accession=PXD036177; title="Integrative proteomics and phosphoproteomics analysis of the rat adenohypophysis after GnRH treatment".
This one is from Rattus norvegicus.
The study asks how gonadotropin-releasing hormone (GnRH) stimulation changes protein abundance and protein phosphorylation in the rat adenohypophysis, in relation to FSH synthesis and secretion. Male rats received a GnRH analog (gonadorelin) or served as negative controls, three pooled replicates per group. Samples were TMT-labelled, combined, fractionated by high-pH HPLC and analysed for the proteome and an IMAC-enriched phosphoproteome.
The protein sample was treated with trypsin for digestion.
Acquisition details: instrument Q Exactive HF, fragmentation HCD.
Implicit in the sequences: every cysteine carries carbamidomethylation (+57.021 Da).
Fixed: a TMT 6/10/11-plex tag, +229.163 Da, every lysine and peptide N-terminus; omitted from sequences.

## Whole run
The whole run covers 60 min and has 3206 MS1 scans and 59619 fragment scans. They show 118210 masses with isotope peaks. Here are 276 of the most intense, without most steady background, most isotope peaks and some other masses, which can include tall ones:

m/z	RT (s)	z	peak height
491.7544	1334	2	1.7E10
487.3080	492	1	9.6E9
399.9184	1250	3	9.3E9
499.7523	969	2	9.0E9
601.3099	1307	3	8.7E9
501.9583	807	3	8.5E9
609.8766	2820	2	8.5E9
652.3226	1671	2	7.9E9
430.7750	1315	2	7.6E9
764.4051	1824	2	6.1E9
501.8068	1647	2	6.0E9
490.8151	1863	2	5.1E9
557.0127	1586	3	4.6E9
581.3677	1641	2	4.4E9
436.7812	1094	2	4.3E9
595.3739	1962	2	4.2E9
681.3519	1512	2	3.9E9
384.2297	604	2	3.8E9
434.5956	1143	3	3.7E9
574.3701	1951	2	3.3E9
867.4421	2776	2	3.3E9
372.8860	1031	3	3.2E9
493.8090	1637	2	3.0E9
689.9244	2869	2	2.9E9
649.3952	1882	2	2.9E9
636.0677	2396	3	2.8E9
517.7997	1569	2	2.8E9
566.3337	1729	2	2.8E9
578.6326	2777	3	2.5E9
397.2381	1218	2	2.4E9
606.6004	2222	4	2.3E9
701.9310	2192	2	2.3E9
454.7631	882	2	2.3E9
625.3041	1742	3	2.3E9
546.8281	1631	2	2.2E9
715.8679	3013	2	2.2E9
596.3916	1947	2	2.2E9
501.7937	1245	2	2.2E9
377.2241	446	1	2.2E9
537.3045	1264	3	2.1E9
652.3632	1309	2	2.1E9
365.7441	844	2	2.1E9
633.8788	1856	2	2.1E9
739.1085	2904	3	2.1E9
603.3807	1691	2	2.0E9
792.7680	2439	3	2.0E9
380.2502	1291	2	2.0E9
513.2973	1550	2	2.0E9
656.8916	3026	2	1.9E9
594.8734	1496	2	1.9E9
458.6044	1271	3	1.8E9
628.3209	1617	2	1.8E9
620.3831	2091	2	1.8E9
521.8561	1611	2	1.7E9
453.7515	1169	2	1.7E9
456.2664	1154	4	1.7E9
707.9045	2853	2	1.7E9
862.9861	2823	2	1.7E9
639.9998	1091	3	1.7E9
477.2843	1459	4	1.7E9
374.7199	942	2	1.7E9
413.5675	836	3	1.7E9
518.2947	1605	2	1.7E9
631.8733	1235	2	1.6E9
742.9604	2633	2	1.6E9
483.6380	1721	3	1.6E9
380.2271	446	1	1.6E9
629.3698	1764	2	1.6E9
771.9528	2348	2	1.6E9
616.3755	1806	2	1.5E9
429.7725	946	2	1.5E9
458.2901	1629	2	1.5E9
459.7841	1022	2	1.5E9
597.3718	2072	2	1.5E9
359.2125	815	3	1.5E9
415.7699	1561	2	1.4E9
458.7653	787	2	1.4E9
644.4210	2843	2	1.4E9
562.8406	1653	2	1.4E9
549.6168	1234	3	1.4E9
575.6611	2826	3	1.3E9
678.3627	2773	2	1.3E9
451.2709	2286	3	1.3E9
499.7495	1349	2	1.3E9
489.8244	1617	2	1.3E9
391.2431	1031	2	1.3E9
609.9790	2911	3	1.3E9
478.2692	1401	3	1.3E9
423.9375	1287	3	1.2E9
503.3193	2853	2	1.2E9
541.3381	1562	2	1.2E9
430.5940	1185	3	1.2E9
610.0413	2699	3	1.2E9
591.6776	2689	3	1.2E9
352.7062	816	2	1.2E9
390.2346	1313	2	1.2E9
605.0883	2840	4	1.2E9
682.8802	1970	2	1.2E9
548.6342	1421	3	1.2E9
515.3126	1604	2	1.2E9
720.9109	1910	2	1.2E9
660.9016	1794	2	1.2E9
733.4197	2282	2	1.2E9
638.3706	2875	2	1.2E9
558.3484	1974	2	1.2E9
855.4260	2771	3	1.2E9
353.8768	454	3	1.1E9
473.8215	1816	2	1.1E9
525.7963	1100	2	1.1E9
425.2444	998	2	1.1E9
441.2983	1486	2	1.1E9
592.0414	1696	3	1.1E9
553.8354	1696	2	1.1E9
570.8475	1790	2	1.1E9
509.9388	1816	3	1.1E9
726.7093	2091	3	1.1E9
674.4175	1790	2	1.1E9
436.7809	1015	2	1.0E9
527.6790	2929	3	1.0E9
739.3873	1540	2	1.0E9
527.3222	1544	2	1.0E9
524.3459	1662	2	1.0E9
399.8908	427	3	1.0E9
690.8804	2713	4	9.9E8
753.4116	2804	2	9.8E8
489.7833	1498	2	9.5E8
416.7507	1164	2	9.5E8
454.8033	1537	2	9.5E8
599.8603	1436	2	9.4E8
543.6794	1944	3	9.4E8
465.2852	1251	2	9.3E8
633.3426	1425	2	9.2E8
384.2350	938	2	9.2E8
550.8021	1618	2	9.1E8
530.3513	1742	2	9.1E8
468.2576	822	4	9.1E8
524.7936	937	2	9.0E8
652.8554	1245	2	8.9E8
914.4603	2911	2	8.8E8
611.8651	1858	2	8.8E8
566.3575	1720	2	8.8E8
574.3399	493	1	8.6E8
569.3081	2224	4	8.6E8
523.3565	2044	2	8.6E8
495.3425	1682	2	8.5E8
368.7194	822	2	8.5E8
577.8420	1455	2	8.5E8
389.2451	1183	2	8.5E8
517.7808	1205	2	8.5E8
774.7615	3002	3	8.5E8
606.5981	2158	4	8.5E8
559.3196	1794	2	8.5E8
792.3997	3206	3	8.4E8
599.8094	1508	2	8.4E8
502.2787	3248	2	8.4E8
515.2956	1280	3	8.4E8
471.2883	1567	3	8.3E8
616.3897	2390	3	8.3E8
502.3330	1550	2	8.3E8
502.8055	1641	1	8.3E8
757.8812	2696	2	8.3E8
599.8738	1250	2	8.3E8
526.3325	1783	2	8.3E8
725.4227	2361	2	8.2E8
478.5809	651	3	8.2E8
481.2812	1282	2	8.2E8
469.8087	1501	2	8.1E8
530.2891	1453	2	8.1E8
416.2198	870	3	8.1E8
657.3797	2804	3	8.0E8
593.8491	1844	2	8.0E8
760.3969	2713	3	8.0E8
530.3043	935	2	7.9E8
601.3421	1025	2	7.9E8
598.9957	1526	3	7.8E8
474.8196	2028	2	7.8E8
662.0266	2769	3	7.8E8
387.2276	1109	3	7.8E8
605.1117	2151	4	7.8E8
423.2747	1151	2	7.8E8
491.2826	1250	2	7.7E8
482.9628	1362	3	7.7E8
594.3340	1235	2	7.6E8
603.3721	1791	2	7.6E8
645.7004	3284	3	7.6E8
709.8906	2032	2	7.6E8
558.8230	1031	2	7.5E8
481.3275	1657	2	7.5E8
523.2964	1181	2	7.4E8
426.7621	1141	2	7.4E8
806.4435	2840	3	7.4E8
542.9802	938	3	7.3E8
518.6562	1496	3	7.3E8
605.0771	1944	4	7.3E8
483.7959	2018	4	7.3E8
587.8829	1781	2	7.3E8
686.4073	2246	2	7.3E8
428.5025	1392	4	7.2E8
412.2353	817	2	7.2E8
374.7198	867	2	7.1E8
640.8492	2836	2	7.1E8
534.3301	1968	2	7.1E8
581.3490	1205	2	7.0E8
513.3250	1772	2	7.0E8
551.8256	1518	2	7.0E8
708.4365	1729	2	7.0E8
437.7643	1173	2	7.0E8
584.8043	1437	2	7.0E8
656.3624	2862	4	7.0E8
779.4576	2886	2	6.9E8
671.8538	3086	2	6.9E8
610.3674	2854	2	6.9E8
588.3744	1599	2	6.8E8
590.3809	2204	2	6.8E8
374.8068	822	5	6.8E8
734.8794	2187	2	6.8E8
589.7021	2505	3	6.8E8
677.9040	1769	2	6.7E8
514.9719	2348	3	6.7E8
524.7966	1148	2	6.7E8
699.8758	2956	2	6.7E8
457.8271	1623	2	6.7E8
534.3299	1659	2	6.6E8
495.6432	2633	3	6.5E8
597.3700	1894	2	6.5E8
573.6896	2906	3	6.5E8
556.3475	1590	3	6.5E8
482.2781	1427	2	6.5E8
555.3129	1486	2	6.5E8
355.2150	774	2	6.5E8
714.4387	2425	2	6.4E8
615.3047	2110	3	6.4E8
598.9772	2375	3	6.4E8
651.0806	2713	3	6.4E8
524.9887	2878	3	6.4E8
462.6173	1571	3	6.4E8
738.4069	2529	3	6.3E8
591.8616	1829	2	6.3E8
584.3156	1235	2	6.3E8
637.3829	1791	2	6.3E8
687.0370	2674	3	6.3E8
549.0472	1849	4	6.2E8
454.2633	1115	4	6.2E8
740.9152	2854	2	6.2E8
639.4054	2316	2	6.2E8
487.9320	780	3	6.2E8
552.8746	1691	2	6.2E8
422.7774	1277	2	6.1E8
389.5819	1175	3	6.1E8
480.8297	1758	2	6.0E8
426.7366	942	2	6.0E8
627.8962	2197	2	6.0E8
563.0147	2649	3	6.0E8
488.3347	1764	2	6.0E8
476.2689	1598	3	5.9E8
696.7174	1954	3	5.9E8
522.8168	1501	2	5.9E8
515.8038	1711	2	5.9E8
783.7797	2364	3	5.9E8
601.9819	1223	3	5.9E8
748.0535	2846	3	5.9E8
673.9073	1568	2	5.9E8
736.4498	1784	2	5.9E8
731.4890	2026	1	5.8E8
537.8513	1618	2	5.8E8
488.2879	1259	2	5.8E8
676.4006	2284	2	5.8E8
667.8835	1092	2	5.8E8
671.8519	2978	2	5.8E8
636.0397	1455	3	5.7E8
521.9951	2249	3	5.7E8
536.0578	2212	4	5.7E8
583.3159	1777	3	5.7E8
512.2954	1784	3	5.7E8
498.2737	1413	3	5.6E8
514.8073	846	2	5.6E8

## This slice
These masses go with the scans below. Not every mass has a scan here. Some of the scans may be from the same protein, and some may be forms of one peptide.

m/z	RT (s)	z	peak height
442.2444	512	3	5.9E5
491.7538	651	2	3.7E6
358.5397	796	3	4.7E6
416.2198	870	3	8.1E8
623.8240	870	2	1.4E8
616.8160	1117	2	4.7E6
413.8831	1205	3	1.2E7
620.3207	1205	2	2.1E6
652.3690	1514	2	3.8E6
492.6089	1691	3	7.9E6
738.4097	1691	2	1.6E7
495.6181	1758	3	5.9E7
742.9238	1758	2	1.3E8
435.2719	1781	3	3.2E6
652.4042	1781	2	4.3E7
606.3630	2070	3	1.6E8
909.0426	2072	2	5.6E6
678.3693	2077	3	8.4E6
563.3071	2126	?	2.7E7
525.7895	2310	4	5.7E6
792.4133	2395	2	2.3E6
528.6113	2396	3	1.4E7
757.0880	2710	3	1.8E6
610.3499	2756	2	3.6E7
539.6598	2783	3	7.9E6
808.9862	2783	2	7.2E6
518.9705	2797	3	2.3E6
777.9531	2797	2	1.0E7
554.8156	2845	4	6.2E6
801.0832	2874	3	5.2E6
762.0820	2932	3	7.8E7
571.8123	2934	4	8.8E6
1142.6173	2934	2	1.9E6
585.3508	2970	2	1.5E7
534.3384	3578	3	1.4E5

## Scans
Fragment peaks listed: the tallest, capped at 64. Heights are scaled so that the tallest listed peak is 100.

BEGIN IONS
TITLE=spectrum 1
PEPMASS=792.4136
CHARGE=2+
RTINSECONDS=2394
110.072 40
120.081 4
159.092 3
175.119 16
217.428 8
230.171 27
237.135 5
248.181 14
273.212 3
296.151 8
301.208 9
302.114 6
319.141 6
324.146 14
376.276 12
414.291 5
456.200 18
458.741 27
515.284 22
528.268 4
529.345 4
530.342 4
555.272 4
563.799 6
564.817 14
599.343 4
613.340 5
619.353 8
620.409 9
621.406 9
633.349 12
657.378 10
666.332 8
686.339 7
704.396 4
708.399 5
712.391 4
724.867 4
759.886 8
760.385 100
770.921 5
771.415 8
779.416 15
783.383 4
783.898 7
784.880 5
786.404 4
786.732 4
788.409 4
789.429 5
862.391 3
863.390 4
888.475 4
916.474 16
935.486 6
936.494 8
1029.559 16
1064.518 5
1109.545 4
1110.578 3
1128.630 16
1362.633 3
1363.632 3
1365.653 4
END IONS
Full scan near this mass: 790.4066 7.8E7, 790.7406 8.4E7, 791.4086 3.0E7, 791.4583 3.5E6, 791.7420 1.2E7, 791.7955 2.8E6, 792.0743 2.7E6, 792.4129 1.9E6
Candidate sequences:
1) YSGELHLVHWN	0.99
Interpreted peaks: 319.14 -> y2; 456.20 -> y3; 555.27 -> y4; 666.33 -> b4; 779.42 -> b5; 916.47 -> b6; 458.74 -> b6 2+; 1029.56 -> b7; 515.28 -> b7 2+; 1128.63 -> b8; 564.82 -> b8 2+; 633.35 -> b9 2+; 302.11 -> y2-NH3; 888.48 -> a6; 783.90 -> prec-NH3 2+; 110.07 -> imm. H; 159.09 -> imm. W; 230.17 -> whole tag

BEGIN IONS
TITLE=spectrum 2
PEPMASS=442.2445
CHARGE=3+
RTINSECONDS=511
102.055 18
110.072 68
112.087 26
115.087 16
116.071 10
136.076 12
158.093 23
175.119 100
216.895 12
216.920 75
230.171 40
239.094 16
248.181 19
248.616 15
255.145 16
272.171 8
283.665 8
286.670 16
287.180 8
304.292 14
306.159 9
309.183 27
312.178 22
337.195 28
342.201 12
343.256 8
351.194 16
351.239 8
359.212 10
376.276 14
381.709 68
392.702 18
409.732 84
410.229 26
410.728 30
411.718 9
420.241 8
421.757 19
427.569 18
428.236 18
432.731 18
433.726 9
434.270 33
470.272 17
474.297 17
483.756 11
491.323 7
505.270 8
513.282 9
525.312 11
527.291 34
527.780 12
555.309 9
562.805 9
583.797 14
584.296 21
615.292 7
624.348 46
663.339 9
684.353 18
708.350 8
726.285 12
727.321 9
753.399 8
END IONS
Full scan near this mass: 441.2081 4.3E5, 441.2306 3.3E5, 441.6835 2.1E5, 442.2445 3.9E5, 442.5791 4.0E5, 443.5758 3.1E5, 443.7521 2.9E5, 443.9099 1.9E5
Candidate sequences:
1) EGREPGPTPR	0.99
Interpreted peaks: 175.12 -> y1; 272.17 -> y2; 470.27 -> y4; 527.29 -> y5; 624.35 -> y6; 753.40 -> y7; 483.76 -> y9 2+; 359.21 -> b1; 286.67 -> b3 2+; 351.19 -> b4 2+; 428.24 -> b6 2+; 158.09 -> y1-NH3; 255.15 -> y2-NH3; 555.31 -> b3-NH3; 684.35 -> b4-NH3; 102.06 -> imm. E; 112.09 -> imm. R-NH3; 230.17 -> whole tag

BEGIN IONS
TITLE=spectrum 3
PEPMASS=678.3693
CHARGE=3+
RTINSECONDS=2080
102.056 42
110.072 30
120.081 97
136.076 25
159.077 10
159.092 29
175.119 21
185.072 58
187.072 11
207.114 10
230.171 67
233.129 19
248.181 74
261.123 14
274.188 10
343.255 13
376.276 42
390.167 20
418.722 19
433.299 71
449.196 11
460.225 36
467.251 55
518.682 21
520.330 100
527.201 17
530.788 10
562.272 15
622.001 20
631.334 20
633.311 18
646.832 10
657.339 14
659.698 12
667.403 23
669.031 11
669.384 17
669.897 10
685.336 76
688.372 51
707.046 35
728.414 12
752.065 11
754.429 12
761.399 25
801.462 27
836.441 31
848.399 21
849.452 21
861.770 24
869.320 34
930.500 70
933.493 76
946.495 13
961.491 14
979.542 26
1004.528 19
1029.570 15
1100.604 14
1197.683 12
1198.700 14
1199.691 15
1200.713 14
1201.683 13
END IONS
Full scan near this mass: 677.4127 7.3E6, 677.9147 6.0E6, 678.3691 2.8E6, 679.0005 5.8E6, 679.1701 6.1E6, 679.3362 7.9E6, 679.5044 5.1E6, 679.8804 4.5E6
Candidate sequences:
1) SIEEIEVAPPQAHEVR	0.98
Interpreted peaks: 175.12 -> y1; 274.19 -> y2; 836.44 -> y7; 418.72 -> y7 2+; 933.49 -> y8; 467.25 -> y8 2+; 1004.53 -> y9; 688.37 -> b4; 801.46 -> b5; 930.50 -> b6; 1029.57 -> b7; 1100.60 -> b8; 102.06 -> imm. E; 110.07 -> imm. H; 230.17 -> whole tag

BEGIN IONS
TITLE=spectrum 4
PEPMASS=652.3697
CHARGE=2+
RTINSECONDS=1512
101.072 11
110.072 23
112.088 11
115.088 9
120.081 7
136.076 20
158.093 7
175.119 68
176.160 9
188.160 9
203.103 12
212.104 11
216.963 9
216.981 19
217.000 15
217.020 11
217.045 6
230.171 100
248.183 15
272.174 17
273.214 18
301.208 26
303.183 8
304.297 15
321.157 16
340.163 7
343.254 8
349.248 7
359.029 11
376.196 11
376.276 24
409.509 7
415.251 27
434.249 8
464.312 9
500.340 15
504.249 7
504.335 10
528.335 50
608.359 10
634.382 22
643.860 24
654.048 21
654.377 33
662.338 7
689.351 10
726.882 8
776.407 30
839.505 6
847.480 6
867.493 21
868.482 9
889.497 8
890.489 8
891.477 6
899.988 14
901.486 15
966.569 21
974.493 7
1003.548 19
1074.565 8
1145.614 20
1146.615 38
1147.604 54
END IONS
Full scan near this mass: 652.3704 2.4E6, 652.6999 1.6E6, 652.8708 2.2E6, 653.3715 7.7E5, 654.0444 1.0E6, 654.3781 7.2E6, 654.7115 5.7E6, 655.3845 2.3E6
Candidate sequences:
1) ANLPNQVYR	0.99
Interpreted peaks: 175.12 -> y1; 776.41 -> y6; 889.50 -> y7; 1003.55 -> y8; 301.21 -> b1; 415.25 -> b2; 528.34 -> b3; 867.49 -> b6; 966.57 -> b7; 158.09 -> y1-NH3; 321.16 -> y2-NH3; 662.34 -> y5-NH3; 608.36 -> b4-NH3; 273.21 -> a1; 500.34 -> a3; 643.86 -> prec-NH3 2+; 340.16 -> int PNQ; 101.07 -> imm. Q; 112.09 -> imm. R-NH3; 136.08 -> imm. Y; 230.17 -> whole tag

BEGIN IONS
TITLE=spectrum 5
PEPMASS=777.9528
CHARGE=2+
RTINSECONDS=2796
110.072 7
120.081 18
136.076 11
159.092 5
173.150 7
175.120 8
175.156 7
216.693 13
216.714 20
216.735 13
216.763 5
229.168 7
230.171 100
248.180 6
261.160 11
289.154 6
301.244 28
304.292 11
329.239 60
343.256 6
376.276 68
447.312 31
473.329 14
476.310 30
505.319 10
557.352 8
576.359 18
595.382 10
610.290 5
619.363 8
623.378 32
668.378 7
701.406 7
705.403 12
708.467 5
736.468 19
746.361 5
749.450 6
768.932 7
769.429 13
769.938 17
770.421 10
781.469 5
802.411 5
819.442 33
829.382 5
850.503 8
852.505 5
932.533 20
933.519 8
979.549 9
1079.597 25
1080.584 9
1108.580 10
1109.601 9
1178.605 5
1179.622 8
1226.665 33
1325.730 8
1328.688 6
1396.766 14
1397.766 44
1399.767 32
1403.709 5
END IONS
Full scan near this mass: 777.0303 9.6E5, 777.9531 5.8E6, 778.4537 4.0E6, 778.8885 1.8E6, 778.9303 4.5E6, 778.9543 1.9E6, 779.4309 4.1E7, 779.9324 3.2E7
Candidate sequences:
1) VFFINEEAK	0.99
Interpreted peaks: 376.28 -> y1; 447.31 -> y2; 576.36 -> y3; 705.40 -> y4; 819.44 -> y5; 932.53 -> y6; 1079.60 -> y7; 1226.67 -> y8; 329.24 -> b1; 476.31 -> b2; 623.38 -> b3; 736.47 -> b4; 850.50 -> b5; 979.55 -> b6; 1108.58 -> b7; 1179.62 -> b8; 802.41 -> y5-NH3; 301.24 -> a1; 595.38 -> a3; 708.47 -> a4; 769.43 -> prec-NH3 2+; 261.16 -> int FI; 120.08 -> imm. F; 230.17 -> whole tag

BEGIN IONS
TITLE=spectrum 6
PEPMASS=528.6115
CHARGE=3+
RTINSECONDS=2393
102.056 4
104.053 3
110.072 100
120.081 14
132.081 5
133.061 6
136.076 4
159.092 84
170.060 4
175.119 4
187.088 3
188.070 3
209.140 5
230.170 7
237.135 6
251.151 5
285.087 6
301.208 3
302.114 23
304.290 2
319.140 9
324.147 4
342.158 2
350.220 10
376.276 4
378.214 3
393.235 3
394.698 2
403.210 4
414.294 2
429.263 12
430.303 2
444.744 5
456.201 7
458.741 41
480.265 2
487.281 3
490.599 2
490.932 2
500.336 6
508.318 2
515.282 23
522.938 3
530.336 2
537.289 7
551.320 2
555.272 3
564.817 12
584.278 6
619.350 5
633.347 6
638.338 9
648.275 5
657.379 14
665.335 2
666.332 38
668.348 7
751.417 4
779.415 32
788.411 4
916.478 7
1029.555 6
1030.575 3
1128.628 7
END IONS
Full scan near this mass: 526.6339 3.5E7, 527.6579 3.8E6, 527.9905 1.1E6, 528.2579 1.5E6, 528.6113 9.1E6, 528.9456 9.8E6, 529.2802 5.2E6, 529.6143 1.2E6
The same neutral mass as scan 1, at another charge and at about the same time. Shared peaks include that scan's b7, b7 2+, b8, b8 2+, b9 2+, y2, y3 and y4.
Candidate sequences:
1) YSGELHLVHWN	0.99
Interpreted peaks: 133.06 -> y1; 319.14 -> y2; 456.20 -> y3; 555.27 -> y4; 668.35 -> y5; 403.21 -> y6 2+; 393.24 -> b1; 480.27 -> b2; 537.29 -> b3; 666.33 -> b4; 779.42 -> b5; 916.48 -> b6; 458.74 -> b6 2+; 1029.56 -> b7; 515.28 -> b7 2+; 1128.63 -> b8; 564.82 -> b8 2+; 633.35 -> b9 2+; 302.11 -> y2-NH3; 394.70 -> y6-NH3 2+; 638.34 -> a4; 751.42 -> a5; 522.94 -> prec-NH3 3+; 209.14 -> int VH-CO; 237.14 -> int VH; 251.15 -> int LH; 324.15 -> int HW; 350.22 -> int HLV; 487.28 -> int HLVH; 102.06 -> imm. E; 110.07 -> imm. H; 136.08 -> imm. Y; 159.09 -> imm. W; 230.17 -> whole tag

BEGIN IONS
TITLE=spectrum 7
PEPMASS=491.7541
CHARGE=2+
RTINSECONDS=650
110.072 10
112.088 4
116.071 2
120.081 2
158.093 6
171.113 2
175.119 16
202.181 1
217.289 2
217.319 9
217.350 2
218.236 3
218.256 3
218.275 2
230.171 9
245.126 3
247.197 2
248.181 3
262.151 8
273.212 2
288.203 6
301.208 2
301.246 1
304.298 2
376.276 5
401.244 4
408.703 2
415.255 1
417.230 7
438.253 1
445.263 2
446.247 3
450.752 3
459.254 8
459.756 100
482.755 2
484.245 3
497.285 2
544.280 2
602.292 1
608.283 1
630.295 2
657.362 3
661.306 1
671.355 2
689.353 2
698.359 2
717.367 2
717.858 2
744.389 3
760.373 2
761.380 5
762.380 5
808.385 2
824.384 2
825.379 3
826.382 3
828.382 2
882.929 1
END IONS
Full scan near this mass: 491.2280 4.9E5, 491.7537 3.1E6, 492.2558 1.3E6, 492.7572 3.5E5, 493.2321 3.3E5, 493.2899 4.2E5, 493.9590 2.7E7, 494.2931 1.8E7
Candidate sequences: unassigned

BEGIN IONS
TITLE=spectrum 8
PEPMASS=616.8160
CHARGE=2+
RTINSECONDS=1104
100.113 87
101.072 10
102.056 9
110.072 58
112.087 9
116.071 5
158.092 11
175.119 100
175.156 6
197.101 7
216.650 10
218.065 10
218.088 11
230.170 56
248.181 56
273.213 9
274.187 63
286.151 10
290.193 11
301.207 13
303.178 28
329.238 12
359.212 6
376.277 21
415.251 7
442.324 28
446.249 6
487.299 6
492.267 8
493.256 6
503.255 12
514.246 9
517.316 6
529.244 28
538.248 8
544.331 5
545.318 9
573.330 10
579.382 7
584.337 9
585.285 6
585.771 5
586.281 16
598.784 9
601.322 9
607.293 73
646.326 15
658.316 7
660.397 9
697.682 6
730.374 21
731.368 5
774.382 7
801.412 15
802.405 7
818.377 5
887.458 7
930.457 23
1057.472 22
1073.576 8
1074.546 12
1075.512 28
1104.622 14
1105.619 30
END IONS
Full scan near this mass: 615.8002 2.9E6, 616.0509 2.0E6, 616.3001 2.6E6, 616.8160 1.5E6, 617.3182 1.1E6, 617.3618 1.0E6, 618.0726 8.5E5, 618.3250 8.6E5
Candidate sequences:
1) ANWEAQ[Deamidated]QR	0.99
Interpreted peaks: 175.12 -> y1; 303.18 -> y2; 503.26 -> y4; 818.38 -> y6; 301.21 -> b1; 415.25 -> b2; 601.32 -> b3; 730.37 -> b4; 801.41 -> b5; 930.46 -> b6; 158.09 -> y1-NH3; 286.15 -> y2-NH3; 273.21 -> a1; 573.33 -> a3; 101.07 -> imm. Q; 102.06 -> imm. E; 112.09 -> imm. R-NH3; 230.17 -> whole tag

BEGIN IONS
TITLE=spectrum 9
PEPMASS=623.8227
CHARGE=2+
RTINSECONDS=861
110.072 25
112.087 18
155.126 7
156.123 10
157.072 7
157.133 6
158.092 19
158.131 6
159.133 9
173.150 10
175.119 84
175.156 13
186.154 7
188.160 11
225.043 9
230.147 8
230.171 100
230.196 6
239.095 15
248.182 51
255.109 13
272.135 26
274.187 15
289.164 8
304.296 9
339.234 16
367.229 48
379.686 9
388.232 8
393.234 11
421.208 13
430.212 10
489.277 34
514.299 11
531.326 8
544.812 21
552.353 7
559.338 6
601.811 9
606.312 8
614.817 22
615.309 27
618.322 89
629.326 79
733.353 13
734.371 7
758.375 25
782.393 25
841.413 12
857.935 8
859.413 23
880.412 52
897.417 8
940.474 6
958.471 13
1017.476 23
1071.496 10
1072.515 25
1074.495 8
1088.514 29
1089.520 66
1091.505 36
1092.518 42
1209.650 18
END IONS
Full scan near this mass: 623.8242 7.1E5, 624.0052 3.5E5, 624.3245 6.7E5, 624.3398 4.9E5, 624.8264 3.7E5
Candidate sequences:
1) HFDETVNR	0.99
Interpreted peaks: 175.12 -> y1; 289.16 -> y2; 388.23 -> y3; 489.28 -> y4; 618.32 -> y5; 733.35 -> y6; 880.41 -> y7; 367.23 -> b1; 514.30 -> b2; 629.33 -> b3; 758.38 -> b4; 379.69 -> b4 2+; 859.41 -> b5; 430.21 -> b5 2+; 958.47 -> b6; 1072.52 -> b7; 158.09 -> y1-NH3; 272.14 -> y2-NH3; 841.41 -> b5-H2O; 421.21 -> b5-H2O 2+; 940.47 -> b6-H2O; 339.23 -> a1; 614.82 -> prec-H2O 2+; 615.31 -> prec-NH3 2+; 110.07 -> imm. H; 112.09 -> imm. R-NH3; 230.17 -> whole tag

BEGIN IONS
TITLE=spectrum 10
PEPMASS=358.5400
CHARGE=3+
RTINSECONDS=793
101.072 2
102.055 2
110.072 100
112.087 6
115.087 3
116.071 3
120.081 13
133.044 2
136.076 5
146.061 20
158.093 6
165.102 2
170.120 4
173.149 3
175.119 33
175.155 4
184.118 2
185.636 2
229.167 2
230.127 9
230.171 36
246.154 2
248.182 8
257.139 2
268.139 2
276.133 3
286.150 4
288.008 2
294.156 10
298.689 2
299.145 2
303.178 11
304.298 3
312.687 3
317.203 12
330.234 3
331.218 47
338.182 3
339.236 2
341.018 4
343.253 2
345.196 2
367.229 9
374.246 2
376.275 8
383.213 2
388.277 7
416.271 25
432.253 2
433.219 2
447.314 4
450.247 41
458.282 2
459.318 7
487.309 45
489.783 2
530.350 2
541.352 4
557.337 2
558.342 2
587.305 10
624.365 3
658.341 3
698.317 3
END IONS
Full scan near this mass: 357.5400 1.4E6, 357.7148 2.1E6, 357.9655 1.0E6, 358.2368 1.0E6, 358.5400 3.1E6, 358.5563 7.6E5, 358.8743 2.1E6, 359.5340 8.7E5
Candidate sequences:
1) SVAHFQR	0.99
Interpreted peaks: 175.12 -> y1; 303.18 -> y2; 450.25 -> y3; 587.31 -> y4; 294.16 -> y4 2+; 658.34 -> y5; 317.20 -> b1; 416.27 -> b2; 487.31 -> b3; 624.37 -> b4; 312.69 -> b4 2+; 158.09 -> y1-NH3; 286.15 -> y2-NH3; 433.22 -> y3-NH3; 388.28 -> a2; 459.32 -> a3; 276.13 -> int FQ; 101.07 -> imm. Q; 110.07 -> imm. H; 112.09 -> imm. R-NH3; 120.08 -> imm. F; 230.17 -> whole tag

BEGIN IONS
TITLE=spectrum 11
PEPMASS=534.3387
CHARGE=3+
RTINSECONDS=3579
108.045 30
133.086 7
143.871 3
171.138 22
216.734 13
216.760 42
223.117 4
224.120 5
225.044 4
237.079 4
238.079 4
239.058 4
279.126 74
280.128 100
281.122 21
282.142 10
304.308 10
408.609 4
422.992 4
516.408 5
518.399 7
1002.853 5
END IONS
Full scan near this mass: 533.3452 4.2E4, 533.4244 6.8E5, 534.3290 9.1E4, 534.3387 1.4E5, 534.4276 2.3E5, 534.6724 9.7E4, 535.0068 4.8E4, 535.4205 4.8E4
Candidate sequences: no peptide assigned

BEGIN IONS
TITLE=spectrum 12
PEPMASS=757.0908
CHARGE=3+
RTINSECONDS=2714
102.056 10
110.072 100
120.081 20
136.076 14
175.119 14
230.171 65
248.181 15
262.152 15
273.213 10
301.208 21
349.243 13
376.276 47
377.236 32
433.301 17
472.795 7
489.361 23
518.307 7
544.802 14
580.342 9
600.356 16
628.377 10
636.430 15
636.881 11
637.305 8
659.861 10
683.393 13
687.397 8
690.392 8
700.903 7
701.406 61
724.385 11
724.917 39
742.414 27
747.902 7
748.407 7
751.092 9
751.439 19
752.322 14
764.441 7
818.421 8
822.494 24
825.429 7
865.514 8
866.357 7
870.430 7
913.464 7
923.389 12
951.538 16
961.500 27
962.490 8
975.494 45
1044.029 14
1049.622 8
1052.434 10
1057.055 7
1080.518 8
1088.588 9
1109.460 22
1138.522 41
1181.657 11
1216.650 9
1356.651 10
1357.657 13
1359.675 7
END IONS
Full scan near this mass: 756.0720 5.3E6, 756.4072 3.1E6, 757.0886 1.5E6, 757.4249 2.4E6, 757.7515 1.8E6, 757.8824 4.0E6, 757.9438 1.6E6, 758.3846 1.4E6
Candidate sequences:
1) APMVNPTLGAHEADFLK	0.99
Interpreted peaks: 376.28 -> y1; 489.36 -> y2; 636.43 -> y3; 822.49 -> y5; 951.54 -> y6; 1088.59 -> y7; 544.80 -> y7 2+; 1216.65 -> y9; 301.21 -> b1; 742.41 -> b5; 1181.66 -> b10; 659.86 -> b11 2+; 724.39 -> b12 2+; 273.21 -> a1; 102.06 -> imm. E; 110.07 -> imm. H; 120.08 -> imm. F; 230.17 -> whole tag

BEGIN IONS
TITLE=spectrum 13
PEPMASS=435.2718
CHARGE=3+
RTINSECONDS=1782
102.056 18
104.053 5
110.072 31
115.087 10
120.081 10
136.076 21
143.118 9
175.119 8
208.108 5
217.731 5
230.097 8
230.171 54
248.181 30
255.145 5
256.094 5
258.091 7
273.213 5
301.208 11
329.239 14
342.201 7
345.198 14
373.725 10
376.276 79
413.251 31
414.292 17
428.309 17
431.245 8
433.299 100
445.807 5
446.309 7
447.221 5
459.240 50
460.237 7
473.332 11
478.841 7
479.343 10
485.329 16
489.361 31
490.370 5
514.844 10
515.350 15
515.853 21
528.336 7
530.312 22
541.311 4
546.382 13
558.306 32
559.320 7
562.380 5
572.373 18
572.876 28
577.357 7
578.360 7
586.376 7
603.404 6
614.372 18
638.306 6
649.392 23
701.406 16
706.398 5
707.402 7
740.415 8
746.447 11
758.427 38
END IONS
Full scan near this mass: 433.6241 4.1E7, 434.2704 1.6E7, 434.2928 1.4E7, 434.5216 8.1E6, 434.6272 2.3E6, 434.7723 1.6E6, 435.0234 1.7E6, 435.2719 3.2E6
Candidate sequences:
1) VVGESGLGK	0.99
Interpreted peaks: 376.28 -> y1; 433.30 -> y2; 546.38 -> y3; 603.40 -> y4; 329.24 -> b1; 428.31 -> b2; 485.33 -> b3; 614.37 -> b4; 701.41 -> b5; 758.43 -> b6; 586.38 -> y4-NH3; 740.42 -> b6-H2O; 102.06 -> imm. E; 230.17 -> whole tag

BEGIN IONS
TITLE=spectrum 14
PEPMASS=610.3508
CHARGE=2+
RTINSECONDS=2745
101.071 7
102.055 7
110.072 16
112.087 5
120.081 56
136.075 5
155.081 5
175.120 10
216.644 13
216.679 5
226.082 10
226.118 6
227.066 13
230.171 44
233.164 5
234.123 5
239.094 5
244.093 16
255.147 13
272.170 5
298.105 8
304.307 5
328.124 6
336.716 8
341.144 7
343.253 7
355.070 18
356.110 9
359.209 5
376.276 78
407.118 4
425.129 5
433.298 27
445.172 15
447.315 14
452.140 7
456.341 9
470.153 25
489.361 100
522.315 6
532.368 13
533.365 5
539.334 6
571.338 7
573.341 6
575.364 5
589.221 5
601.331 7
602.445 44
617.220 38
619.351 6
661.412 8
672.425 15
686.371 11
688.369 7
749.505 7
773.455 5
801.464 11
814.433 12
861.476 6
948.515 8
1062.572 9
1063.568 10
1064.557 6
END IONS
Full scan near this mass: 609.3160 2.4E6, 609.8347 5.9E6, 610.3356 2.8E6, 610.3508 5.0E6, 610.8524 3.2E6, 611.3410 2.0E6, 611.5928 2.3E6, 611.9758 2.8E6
Candidate sequences:
1) ELESLFPR	0.99
Interpreted peaks: 175.12 -> y1; 272.17 -> y2; 619.35 -> y5; 861.48 -> y7; 359.21 -> b1; 601.33 -> b3; 688.37 -> b4; 801.46 -> b5; 948.52 -> b6; 255.15 -> y2-NH3; 573.34 -> a3; 773.46 -> a5; 102.06 -> imm. E; 112.09 -> imm. R-NH3; 120.08 -> imm. F

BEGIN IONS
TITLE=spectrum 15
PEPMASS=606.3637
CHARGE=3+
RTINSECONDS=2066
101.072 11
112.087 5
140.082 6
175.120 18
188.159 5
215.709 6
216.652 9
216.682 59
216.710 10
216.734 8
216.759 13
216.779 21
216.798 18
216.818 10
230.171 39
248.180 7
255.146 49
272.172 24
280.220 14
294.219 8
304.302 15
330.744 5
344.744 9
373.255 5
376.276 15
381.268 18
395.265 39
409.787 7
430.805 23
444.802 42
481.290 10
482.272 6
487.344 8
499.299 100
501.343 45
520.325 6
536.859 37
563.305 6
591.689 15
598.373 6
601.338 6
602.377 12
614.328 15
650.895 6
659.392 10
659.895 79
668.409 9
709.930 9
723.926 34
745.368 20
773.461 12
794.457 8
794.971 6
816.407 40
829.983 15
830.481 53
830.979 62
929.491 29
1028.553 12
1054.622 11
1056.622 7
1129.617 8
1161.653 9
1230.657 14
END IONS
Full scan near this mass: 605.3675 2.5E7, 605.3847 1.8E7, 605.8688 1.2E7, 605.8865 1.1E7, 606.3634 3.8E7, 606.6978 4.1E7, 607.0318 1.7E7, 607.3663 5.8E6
Candidate sequences:
1) KTTVLAMDQVPR	0.99
Interpreted peaks: 175.12 -> y1; 272.17 -> y2; 499.30 -> y4; 614.33 -> y5; 745.37 -> y6; 816.41 -> y7; 929.49 -> y8; 1028.55 -> y9; 1129.62 -> y10; 1230.66 -> y11; 294.22 -> b1 2+; 344.74 -> b2 2+; 395.27 -> b3 2+; 444.80 -> b4 2+; 501.34 -> b5 2+; 536.86 -> b6 2+; 602.38 -> b7 2+; 659.90 -> b8 2+; 723.93 -> b9 2+; 773.46 -> b10 2+; 255.15 -> y2-NH3; 481.29 -> y4-H2O; 482.27 -> y4-NH3; 650.90 -> b8-H2O 2+; 101.07 -> imm. Q; 112.09 -> imm. R-NH3; 230.17 -> whole tag

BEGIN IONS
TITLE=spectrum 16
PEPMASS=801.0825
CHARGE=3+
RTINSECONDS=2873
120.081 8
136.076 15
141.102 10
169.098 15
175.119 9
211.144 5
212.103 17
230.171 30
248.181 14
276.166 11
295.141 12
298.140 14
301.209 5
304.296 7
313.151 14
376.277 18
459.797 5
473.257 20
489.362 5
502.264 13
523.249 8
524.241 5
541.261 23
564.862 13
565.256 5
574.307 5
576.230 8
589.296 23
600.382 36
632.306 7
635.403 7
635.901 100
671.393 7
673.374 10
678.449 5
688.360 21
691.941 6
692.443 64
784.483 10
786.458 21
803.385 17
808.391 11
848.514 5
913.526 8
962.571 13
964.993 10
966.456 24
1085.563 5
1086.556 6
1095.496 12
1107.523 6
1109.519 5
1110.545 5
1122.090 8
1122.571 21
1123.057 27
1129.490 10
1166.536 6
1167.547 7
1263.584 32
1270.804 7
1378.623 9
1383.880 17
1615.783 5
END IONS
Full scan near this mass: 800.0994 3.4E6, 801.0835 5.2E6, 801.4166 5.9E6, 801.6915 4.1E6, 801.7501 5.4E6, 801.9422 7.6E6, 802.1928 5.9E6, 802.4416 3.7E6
Candidate sequences:
1) AGDTVIPLYIPQCGECK with a sodium ion in place of a proton (+21.982 Da); the site is not settled	0.40
Interpreted peaks: 376.28 -> y1; 1129.49 -> y7; 565.26 -> y7 2+; 1615.78 -> y11; 808.39 -> y11 2+; 964.99 -> y14 2+; 301.21 -> b1; 473.26 -> b3; 574.31 -> b4; 673.37 -> b5; 786.46 -> b6; 136.08 -> imm. Y; 230.17 -> whole tag

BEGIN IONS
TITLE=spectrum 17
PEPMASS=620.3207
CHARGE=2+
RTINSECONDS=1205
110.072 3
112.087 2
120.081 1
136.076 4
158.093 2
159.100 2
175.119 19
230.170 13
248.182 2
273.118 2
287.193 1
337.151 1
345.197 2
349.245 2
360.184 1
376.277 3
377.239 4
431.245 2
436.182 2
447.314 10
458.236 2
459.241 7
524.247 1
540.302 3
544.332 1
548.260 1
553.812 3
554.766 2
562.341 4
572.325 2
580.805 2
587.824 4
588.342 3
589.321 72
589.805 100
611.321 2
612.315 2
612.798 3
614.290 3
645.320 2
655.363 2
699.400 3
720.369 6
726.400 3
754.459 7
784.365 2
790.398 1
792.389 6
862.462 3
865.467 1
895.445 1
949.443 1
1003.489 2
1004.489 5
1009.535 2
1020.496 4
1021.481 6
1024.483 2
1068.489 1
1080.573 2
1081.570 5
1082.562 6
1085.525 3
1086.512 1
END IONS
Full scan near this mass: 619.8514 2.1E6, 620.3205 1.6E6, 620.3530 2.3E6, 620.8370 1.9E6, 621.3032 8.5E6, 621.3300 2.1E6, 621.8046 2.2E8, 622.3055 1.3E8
Candidate sequences:
1) DYHFVSSR	0.90
Interpreted peaks: 175.12 -> y1; 895.45 -> y7; 345.20 -> b1; 645.32 -> b3; 792.39 -> b4; 158.09 -> y1-NH3; 611.32 -> prec-H2O 2+; 110.07 -> imm. H; 112.09 -> imm. R-NH3; 120.08 -> imm. F; 136.08 -> imm. Y; 230.17 -> whole tag

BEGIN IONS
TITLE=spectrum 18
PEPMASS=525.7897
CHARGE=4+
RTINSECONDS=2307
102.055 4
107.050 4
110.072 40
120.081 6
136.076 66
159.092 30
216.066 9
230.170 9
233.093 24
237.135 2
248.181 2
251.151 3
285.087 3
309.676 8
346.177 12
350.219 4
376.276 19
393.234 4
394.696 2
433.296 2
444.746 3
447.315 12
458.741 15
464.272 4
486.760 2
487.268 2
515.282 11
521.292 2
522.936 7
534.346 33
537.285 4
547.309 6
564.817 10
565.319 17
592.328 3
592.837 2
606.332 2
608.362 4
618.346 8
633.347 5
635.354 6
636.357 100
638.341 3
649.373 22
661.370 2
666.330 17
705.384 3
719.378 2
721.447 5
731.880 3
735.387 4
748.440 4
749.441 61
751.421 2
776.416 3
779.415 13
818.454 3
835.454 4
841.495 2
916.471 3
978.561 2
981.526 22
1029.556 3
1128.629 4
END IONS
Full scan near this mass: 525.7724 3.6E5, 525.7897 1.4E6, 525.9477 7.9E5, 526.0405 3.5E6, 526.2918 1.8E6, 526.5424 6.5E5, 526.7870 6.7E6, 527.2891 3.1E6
Against scan 6, the neutral mass is about 516.32 Da heavier. The peaks in common include that scan's b5, b6, b6 2+, b7, b7 2+, b8, b8 2+ and b9 2+. Shifted by that mass, divided by the ion's charge: scan 6's y1 to 649.37 (y4 here), y2 to 835.45 (y5 here), y6 2+ to 661.37 (y9 2+ here).
Candidate sequences:
1) YSGELHLVHWN[Deamidated]SAK	0.99
Interpreted peaks: 376.28 -> y1; 447.32 -> y2; 534.35 -> y3; 649.37 -> y4; 835.45 -> y5; 486.76 -> y6 2+; 592.84 -> y8 2+; 661.37 -> y9 2+; 393.23 -> b1; 537.29 -> b3; 666.33 -> b4; 779.42 -> b5; 916.47 -> b6; 458.74 -> b6 2+; 1029.56 -> b7; 515.28 -> b7 2+; 1128.63 -> b8; 564.82 -> b8 2+; 633.35 -> b9 2+; 522.94 -> b11 3+; 638.34 -> a4; 751.42 -> a5; 237.14 -> int VH; 251.15 -> int LH; 350.22 -> int HLV; 102.06 -> imm. E; 110.07 -> imm. H; 136.08 -> imm. Y; 159.09 -> imm. W; 230.17 -> whole tag

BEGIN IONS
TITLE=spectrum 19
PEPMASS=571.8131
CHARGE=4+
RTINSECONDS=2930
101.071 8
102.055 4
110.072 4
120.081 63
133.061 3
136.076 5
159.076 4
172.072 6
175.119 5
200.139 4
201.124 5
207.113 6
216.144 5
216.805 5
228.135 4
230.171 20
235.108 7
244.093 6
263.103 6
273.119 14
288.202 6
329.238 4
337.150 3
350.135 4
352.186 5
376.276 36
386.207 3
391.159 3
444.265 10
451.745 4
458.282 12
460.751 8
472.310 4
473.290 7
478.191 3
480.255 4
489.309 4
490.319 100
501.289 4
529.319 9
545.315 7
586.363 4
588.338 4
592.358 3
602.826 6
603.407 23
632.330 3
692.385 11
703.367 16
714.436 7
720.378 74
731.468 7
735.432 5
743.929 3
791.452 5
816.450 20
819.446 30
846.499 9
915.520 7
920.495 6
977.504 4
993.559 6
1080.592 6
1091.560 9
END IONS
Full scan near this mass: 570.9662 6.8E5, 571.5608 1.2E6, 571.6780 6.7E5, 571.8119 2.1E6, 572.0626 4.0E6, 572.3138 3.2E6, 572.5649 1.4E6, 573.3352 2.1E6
Candidate sequences:
1) VDEFVTGNLSFDQINK	0.99
Interpreted peaks: 376.28 -> y1; 490.32 -> y2; 603.41 -> y3; 731.47 -> y4; 993.56 -> y6; 1080.59 -> y7; 329.24 -> b1; 444.27 -> b2; 720.38 -> b4; 819.45 -> b5; 920.50 -> b6; 1091.56 -> b8; 472.31 -> y2-H2O; 473.29 -> y2-NH3; 714.44 -> y4-NH3; 588.34 -> y8-H2O 2+; 545.32 -> a3; 692.39 -> a4; 791.45 -> a5; 159.08 -> int TG; 172.07 -> int GN; 200.14 -> int NL-CO; 201.12 -> int VT; 207.11 -> int SF-CO; 228.14 -> int NL; 235.11 -> int SF; 244.09 -> int DQ; 263.10 -> int FD; 273.12 -> int TGN; 350.14 -> int SFD; 386.21 -> int TGNL; 391.16 -> int FDQ; 478.19 -> int SFDQ; 101.07 -> imm. Q; 102.06 -> imm. E; 120.08 -> imm. F; 230.17 -> whole tag

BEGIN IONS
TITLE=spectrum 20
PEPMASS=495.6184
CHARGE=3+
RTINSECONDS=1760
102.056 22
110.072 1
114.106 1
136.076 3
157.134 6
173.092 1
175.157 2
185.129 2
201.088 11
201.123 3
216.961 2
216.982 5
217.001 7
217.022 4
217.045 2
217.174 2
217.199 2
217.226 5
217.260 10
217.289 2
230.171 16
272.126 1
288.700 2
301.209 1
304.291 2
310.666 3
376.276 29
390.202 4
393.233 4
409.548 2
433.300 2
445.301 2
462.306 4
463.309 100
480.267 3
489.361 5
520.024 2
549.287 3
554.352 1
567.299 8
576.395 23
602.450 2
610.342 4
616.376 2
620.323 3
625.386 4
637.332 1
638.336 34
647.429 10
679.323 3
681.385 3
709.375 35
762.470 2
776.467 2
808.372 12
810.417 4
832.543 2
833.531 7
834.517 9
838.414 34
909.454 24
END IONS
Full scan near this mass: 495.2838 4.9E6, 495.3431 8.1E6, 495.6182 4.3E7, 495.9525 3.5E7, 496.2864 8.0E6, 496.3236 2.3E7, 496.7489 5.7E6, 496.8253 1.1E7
Candidate sequences:
1) YSSAAEAISK	0.99
Interpreted peaks: 376.28 -> y1; 463.31 -> y2; 576.40 -> y3; 288.70 -> y3 2+; 647.43 -> y4; 776.47 -> y5; 393.23 -> b1; 480.27 -> b2; 567.30 -> b3; 638.34 -> b4; 709.38 -> b5; 838.41 -> b6; 909.45 -> b7; 445.30 -> y2-H2O; 549.29 -> b3-H2O; 620.32 -> b4-H2O; 610.34 -> a4; 810.42 -> a6; 157.13 -> int AI-CO; 173.09 -> int AE-CO; 185.13 -> int AI; 201.09 -> int AE; 201.12 -> int IS; 272.13 -> int AAE; 102.06 -> imm. E; 136.08 -> imm. Y; 230.17 -> whole tag

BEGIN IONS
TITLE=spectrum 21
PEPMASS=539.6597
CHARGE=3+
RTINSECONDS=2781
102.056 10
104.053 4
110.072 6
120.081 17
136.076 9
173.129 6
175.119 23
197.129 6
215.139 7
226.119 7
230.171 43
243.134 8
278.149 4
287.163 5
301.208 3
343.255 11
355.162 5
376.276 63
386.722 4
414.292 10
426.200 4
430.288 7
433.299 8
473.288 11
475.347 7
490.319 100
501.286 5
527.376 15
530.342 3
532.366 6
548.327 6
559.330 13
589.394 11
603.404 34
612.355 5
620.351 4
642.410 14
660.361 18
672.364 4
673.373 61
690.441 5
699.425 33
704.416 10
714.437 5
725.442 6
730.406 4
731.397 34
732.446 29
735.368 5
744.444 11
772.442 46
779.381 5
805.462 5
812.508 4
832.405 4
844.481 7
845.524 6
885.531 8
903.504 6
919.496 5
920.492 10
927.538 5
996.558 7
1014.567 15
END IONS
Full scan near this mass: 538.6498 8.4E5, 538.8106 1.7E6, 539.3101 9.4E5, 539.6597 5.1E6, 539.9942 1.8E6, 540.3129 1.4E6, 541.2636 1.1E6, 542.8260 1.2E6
Candidate sequences:
1) SLENVLEINK	0.99
Interpreted peaks: 376.28 -> y1; 490.32 -> y2; 603.40 -> y3; 732.45 -> y4; 845.52 -> y5; 430.29 -> b2; 559.33 -> b3; 673.37 -> b4; 772.44 -> b5; 885.53 -> b6; 1014.57 -> b7; 473.29 -> y2-NH3; 714.44 -> y4-H2O; 996.56 -> b7-H2O; 744.44 -> a5; 215.14 -> int LE-CO; 243.13 -> int LE; 102.06 -> imm. E; 230.17 -> whole tag

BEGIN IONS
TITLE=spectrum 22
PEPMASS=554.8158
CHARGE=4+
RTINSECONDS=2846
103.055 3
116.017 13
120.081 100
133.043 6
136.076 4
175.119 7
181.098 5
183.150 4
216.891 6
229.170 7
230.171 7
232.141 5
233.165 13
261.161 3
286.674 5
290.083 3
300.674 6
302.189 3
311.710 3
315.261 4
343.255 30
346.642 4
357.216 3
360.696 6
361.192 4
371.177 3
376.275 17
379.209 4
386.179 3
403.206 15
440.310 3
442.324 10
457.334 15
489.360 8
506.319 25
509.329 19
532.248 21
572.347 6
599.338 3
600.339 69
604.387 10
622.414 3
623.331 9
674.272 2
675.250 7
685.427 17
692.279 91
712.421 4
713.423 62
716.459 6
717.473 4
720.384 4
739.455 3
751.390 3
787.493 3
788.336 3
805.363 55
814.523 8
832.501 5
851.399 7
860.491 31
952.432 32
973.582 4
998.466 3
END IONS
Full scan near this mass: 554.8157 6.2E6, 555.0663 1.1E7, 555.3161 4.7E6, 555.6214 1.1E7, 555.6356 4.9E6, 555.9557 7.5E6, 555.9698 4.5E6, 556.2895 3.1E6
Candidate sequences:
1) LYPIAN[Deamidated]GNNQSPIDIK	0.65
2) LYPIANGNN[Deamidated]QSPIDIK	0.10
3) LYPIANGN[Deamidated]NQSPIDIK	0.10
Interpreted peaks (first sequence): 376.28 -> y1; 489.36 -> y2; 604.39 -> y3; 717.47 -> y4; 814.52 -> y5; 343.26 -> b1; 506.32 -> b2; 716.46 -> b4; 787.49 -> b5; 315.26 -> a1; 136.08 -> imm. Y; 230.17 -> whole tag

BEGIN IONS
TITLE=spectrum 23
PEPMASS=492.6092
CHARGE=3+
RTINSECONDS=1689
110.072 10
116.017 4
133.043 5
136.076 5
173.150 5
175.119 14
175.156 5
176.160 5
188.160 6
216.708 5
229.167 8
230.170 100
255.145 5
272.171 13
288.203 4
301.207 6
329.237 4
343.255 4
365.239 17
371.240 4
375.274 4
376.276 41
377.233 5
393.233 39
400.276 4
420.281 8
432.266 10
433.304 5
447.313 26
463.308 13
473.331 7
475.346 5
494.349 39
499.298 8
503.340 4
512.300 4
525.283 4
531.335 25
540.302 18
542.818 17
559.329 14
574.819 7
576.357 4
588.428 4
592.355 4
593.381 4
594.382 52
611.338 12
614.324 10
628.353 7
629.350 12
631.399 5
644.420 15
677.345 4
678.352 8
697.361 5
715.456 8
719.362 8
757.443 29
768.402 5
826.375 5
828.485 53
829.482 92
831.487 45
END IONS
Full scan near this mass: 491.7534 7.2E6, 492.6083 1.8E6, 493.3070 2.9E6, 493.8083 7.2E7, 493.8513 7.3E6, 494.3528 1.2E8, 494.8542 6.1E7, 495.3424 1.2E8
Relative to scan 15, the neutral mass is about 341.26 Da lighter. Shared peaks include that scan's y1, y2, y4 and y5.
Candidate sequences:
1) TTVLAM[Oxidation]DQVPR	0.90
Interpreted peaks: 175.12 -> y1; 272.17 -> y2; 371.24 -> y3; 499.30 -> y4; 614.32 -> y5; 432.27 -> b2; 531.34 -> b3; 644.42 -> b4; 715.46 -> b5; 255.15 -> y2-NH3; 697.36 -> y6-CH4SO; 768.40 -> y7-CH4SO; 503.34 -> a3; 230.17 -> whole tag

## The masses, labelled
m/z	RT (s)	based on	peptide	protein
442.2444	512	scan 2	EGREPGPTPR	Slc4a2
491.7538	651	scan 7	unlabelled	-
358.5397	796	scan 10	SVAHFQR	Slc4a2
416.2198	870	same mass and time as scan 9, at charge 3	HFDETVNR	Rpn1
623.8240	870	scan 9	HFDETVNR	Rpn1
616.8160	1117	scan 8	ANWEAQ[Deamidated]QR	Septin7
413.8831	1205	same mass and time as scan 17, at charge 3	DYHFVSSR	Dlg4
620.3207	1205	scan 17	DYHFVSSR	Dlg4
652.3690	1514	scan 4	ANLPNQVYR	Septin7
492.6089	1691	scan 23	TTVLAM[Oxidation]DQVPR	Nnt
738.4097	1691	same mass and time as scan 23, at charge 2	TTVLAM[Oxidation]DQVPR	Nnt
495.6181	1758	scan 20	YSSAAEAISK	Ca1
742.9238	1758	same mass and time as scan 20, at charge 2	YSSAAEAISK	Ca1
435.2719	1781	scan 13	VVGESGLGK	Septin7 (or a close relative)
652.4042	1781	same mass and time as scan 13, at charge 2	VVGESGLGK	Septin7 (or a close relative)
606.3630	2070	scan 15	KTTVLAMDQVPR	Nnt
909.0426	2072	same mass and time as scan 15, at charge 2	KTTVLAMDQVPR	Nnt
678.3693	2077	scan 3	SIEEIEVAPPQAHEVR	Adh5
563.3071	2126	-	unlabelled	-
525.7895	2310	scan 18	YSGELHLVHWN[Deamidated]SAK	Ca1
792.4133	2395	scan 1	YSGELHLVHWN	Ca1
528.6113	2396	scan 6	YSGELHLVHWN	Ca1
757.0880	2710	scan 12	APMVNPTLGAHEADFLK	Nnt
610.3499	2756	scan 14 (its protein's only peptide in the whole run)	ELESLFPR	Tbcd (rests on one peptide)
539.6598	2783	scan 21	SLENVLEINK	Dlg4
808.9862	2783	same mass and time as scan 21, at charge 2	SLENVLEINK	Dlg4
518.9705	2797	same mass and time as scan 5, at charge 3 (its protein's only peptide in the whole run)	VFFINEEAK	Plekha5 (rests on one peptide)
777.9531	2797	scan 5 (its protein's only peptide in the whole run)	VFFINEEAK	Plekha5 (rests on one peptide)
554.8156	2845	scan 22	LYPIAN[Deamidated]GNNQSPIDIK (uncertain)	Ca1
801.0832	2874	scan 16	AGDTVIPLYIPQCGECK with a sodium ion in place of a proton (+21.982 Da) (unlocalised) (only a guess)	Adh5, if the peptide is right
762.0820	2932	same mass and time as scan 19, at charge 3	VDEFVTGNLSFDQINK	Adh5
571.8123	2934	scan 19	VDEFVTGNLSFDQINK	Adh5
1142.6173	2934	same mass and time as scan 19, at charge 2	VDEFVTGNLSFDQINK	Adh5
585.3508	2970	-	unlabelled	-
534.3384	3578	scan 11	unlabelled	-

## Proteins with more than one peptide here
- Scans 1, 6, 18, 20 and 22: 4 peptides of Carbonic anhydrase 1 (Ca1, B0BNN3). These scans cover residues 20-35 and 115-138 of its 261 residues.
- Scans 2 and 10: 2 peptides of Anion exchange protein 2 (Slc4a2, P23347). These scans cover residues 299-308 and 622-628 of its 1234 residues.
- Scans 3 and 19: 2 peptides of Alcohol dehydrogenase class-3 (Adh5, P12711). These scans cover residues 21-36 and 342-357 of its 374 residues. Scan 16 may belong here too.
- Scans 4, 8 and 13: 3 peptides of Septin-7 (Septin7, Q9WVC0). These scans cover residues 33-41, 54-62 and 408-415 of its 436 residues. 1 of the peptides could also come from a close relative.
- Scans 12, 15 and 23: 3 peptides of proton-translocating NAD(P)(+) transhydrogenase (Nnt, A0A8I6A0P0). These scans cover residues 185-201 and 226-237 of its 1141 residues.
- Scans 17 and 21: 2 peptides of Disks large homolog 4 (Dlg4, P31016). These scans cover residues 579-586 and 654-663 of its 724 residues.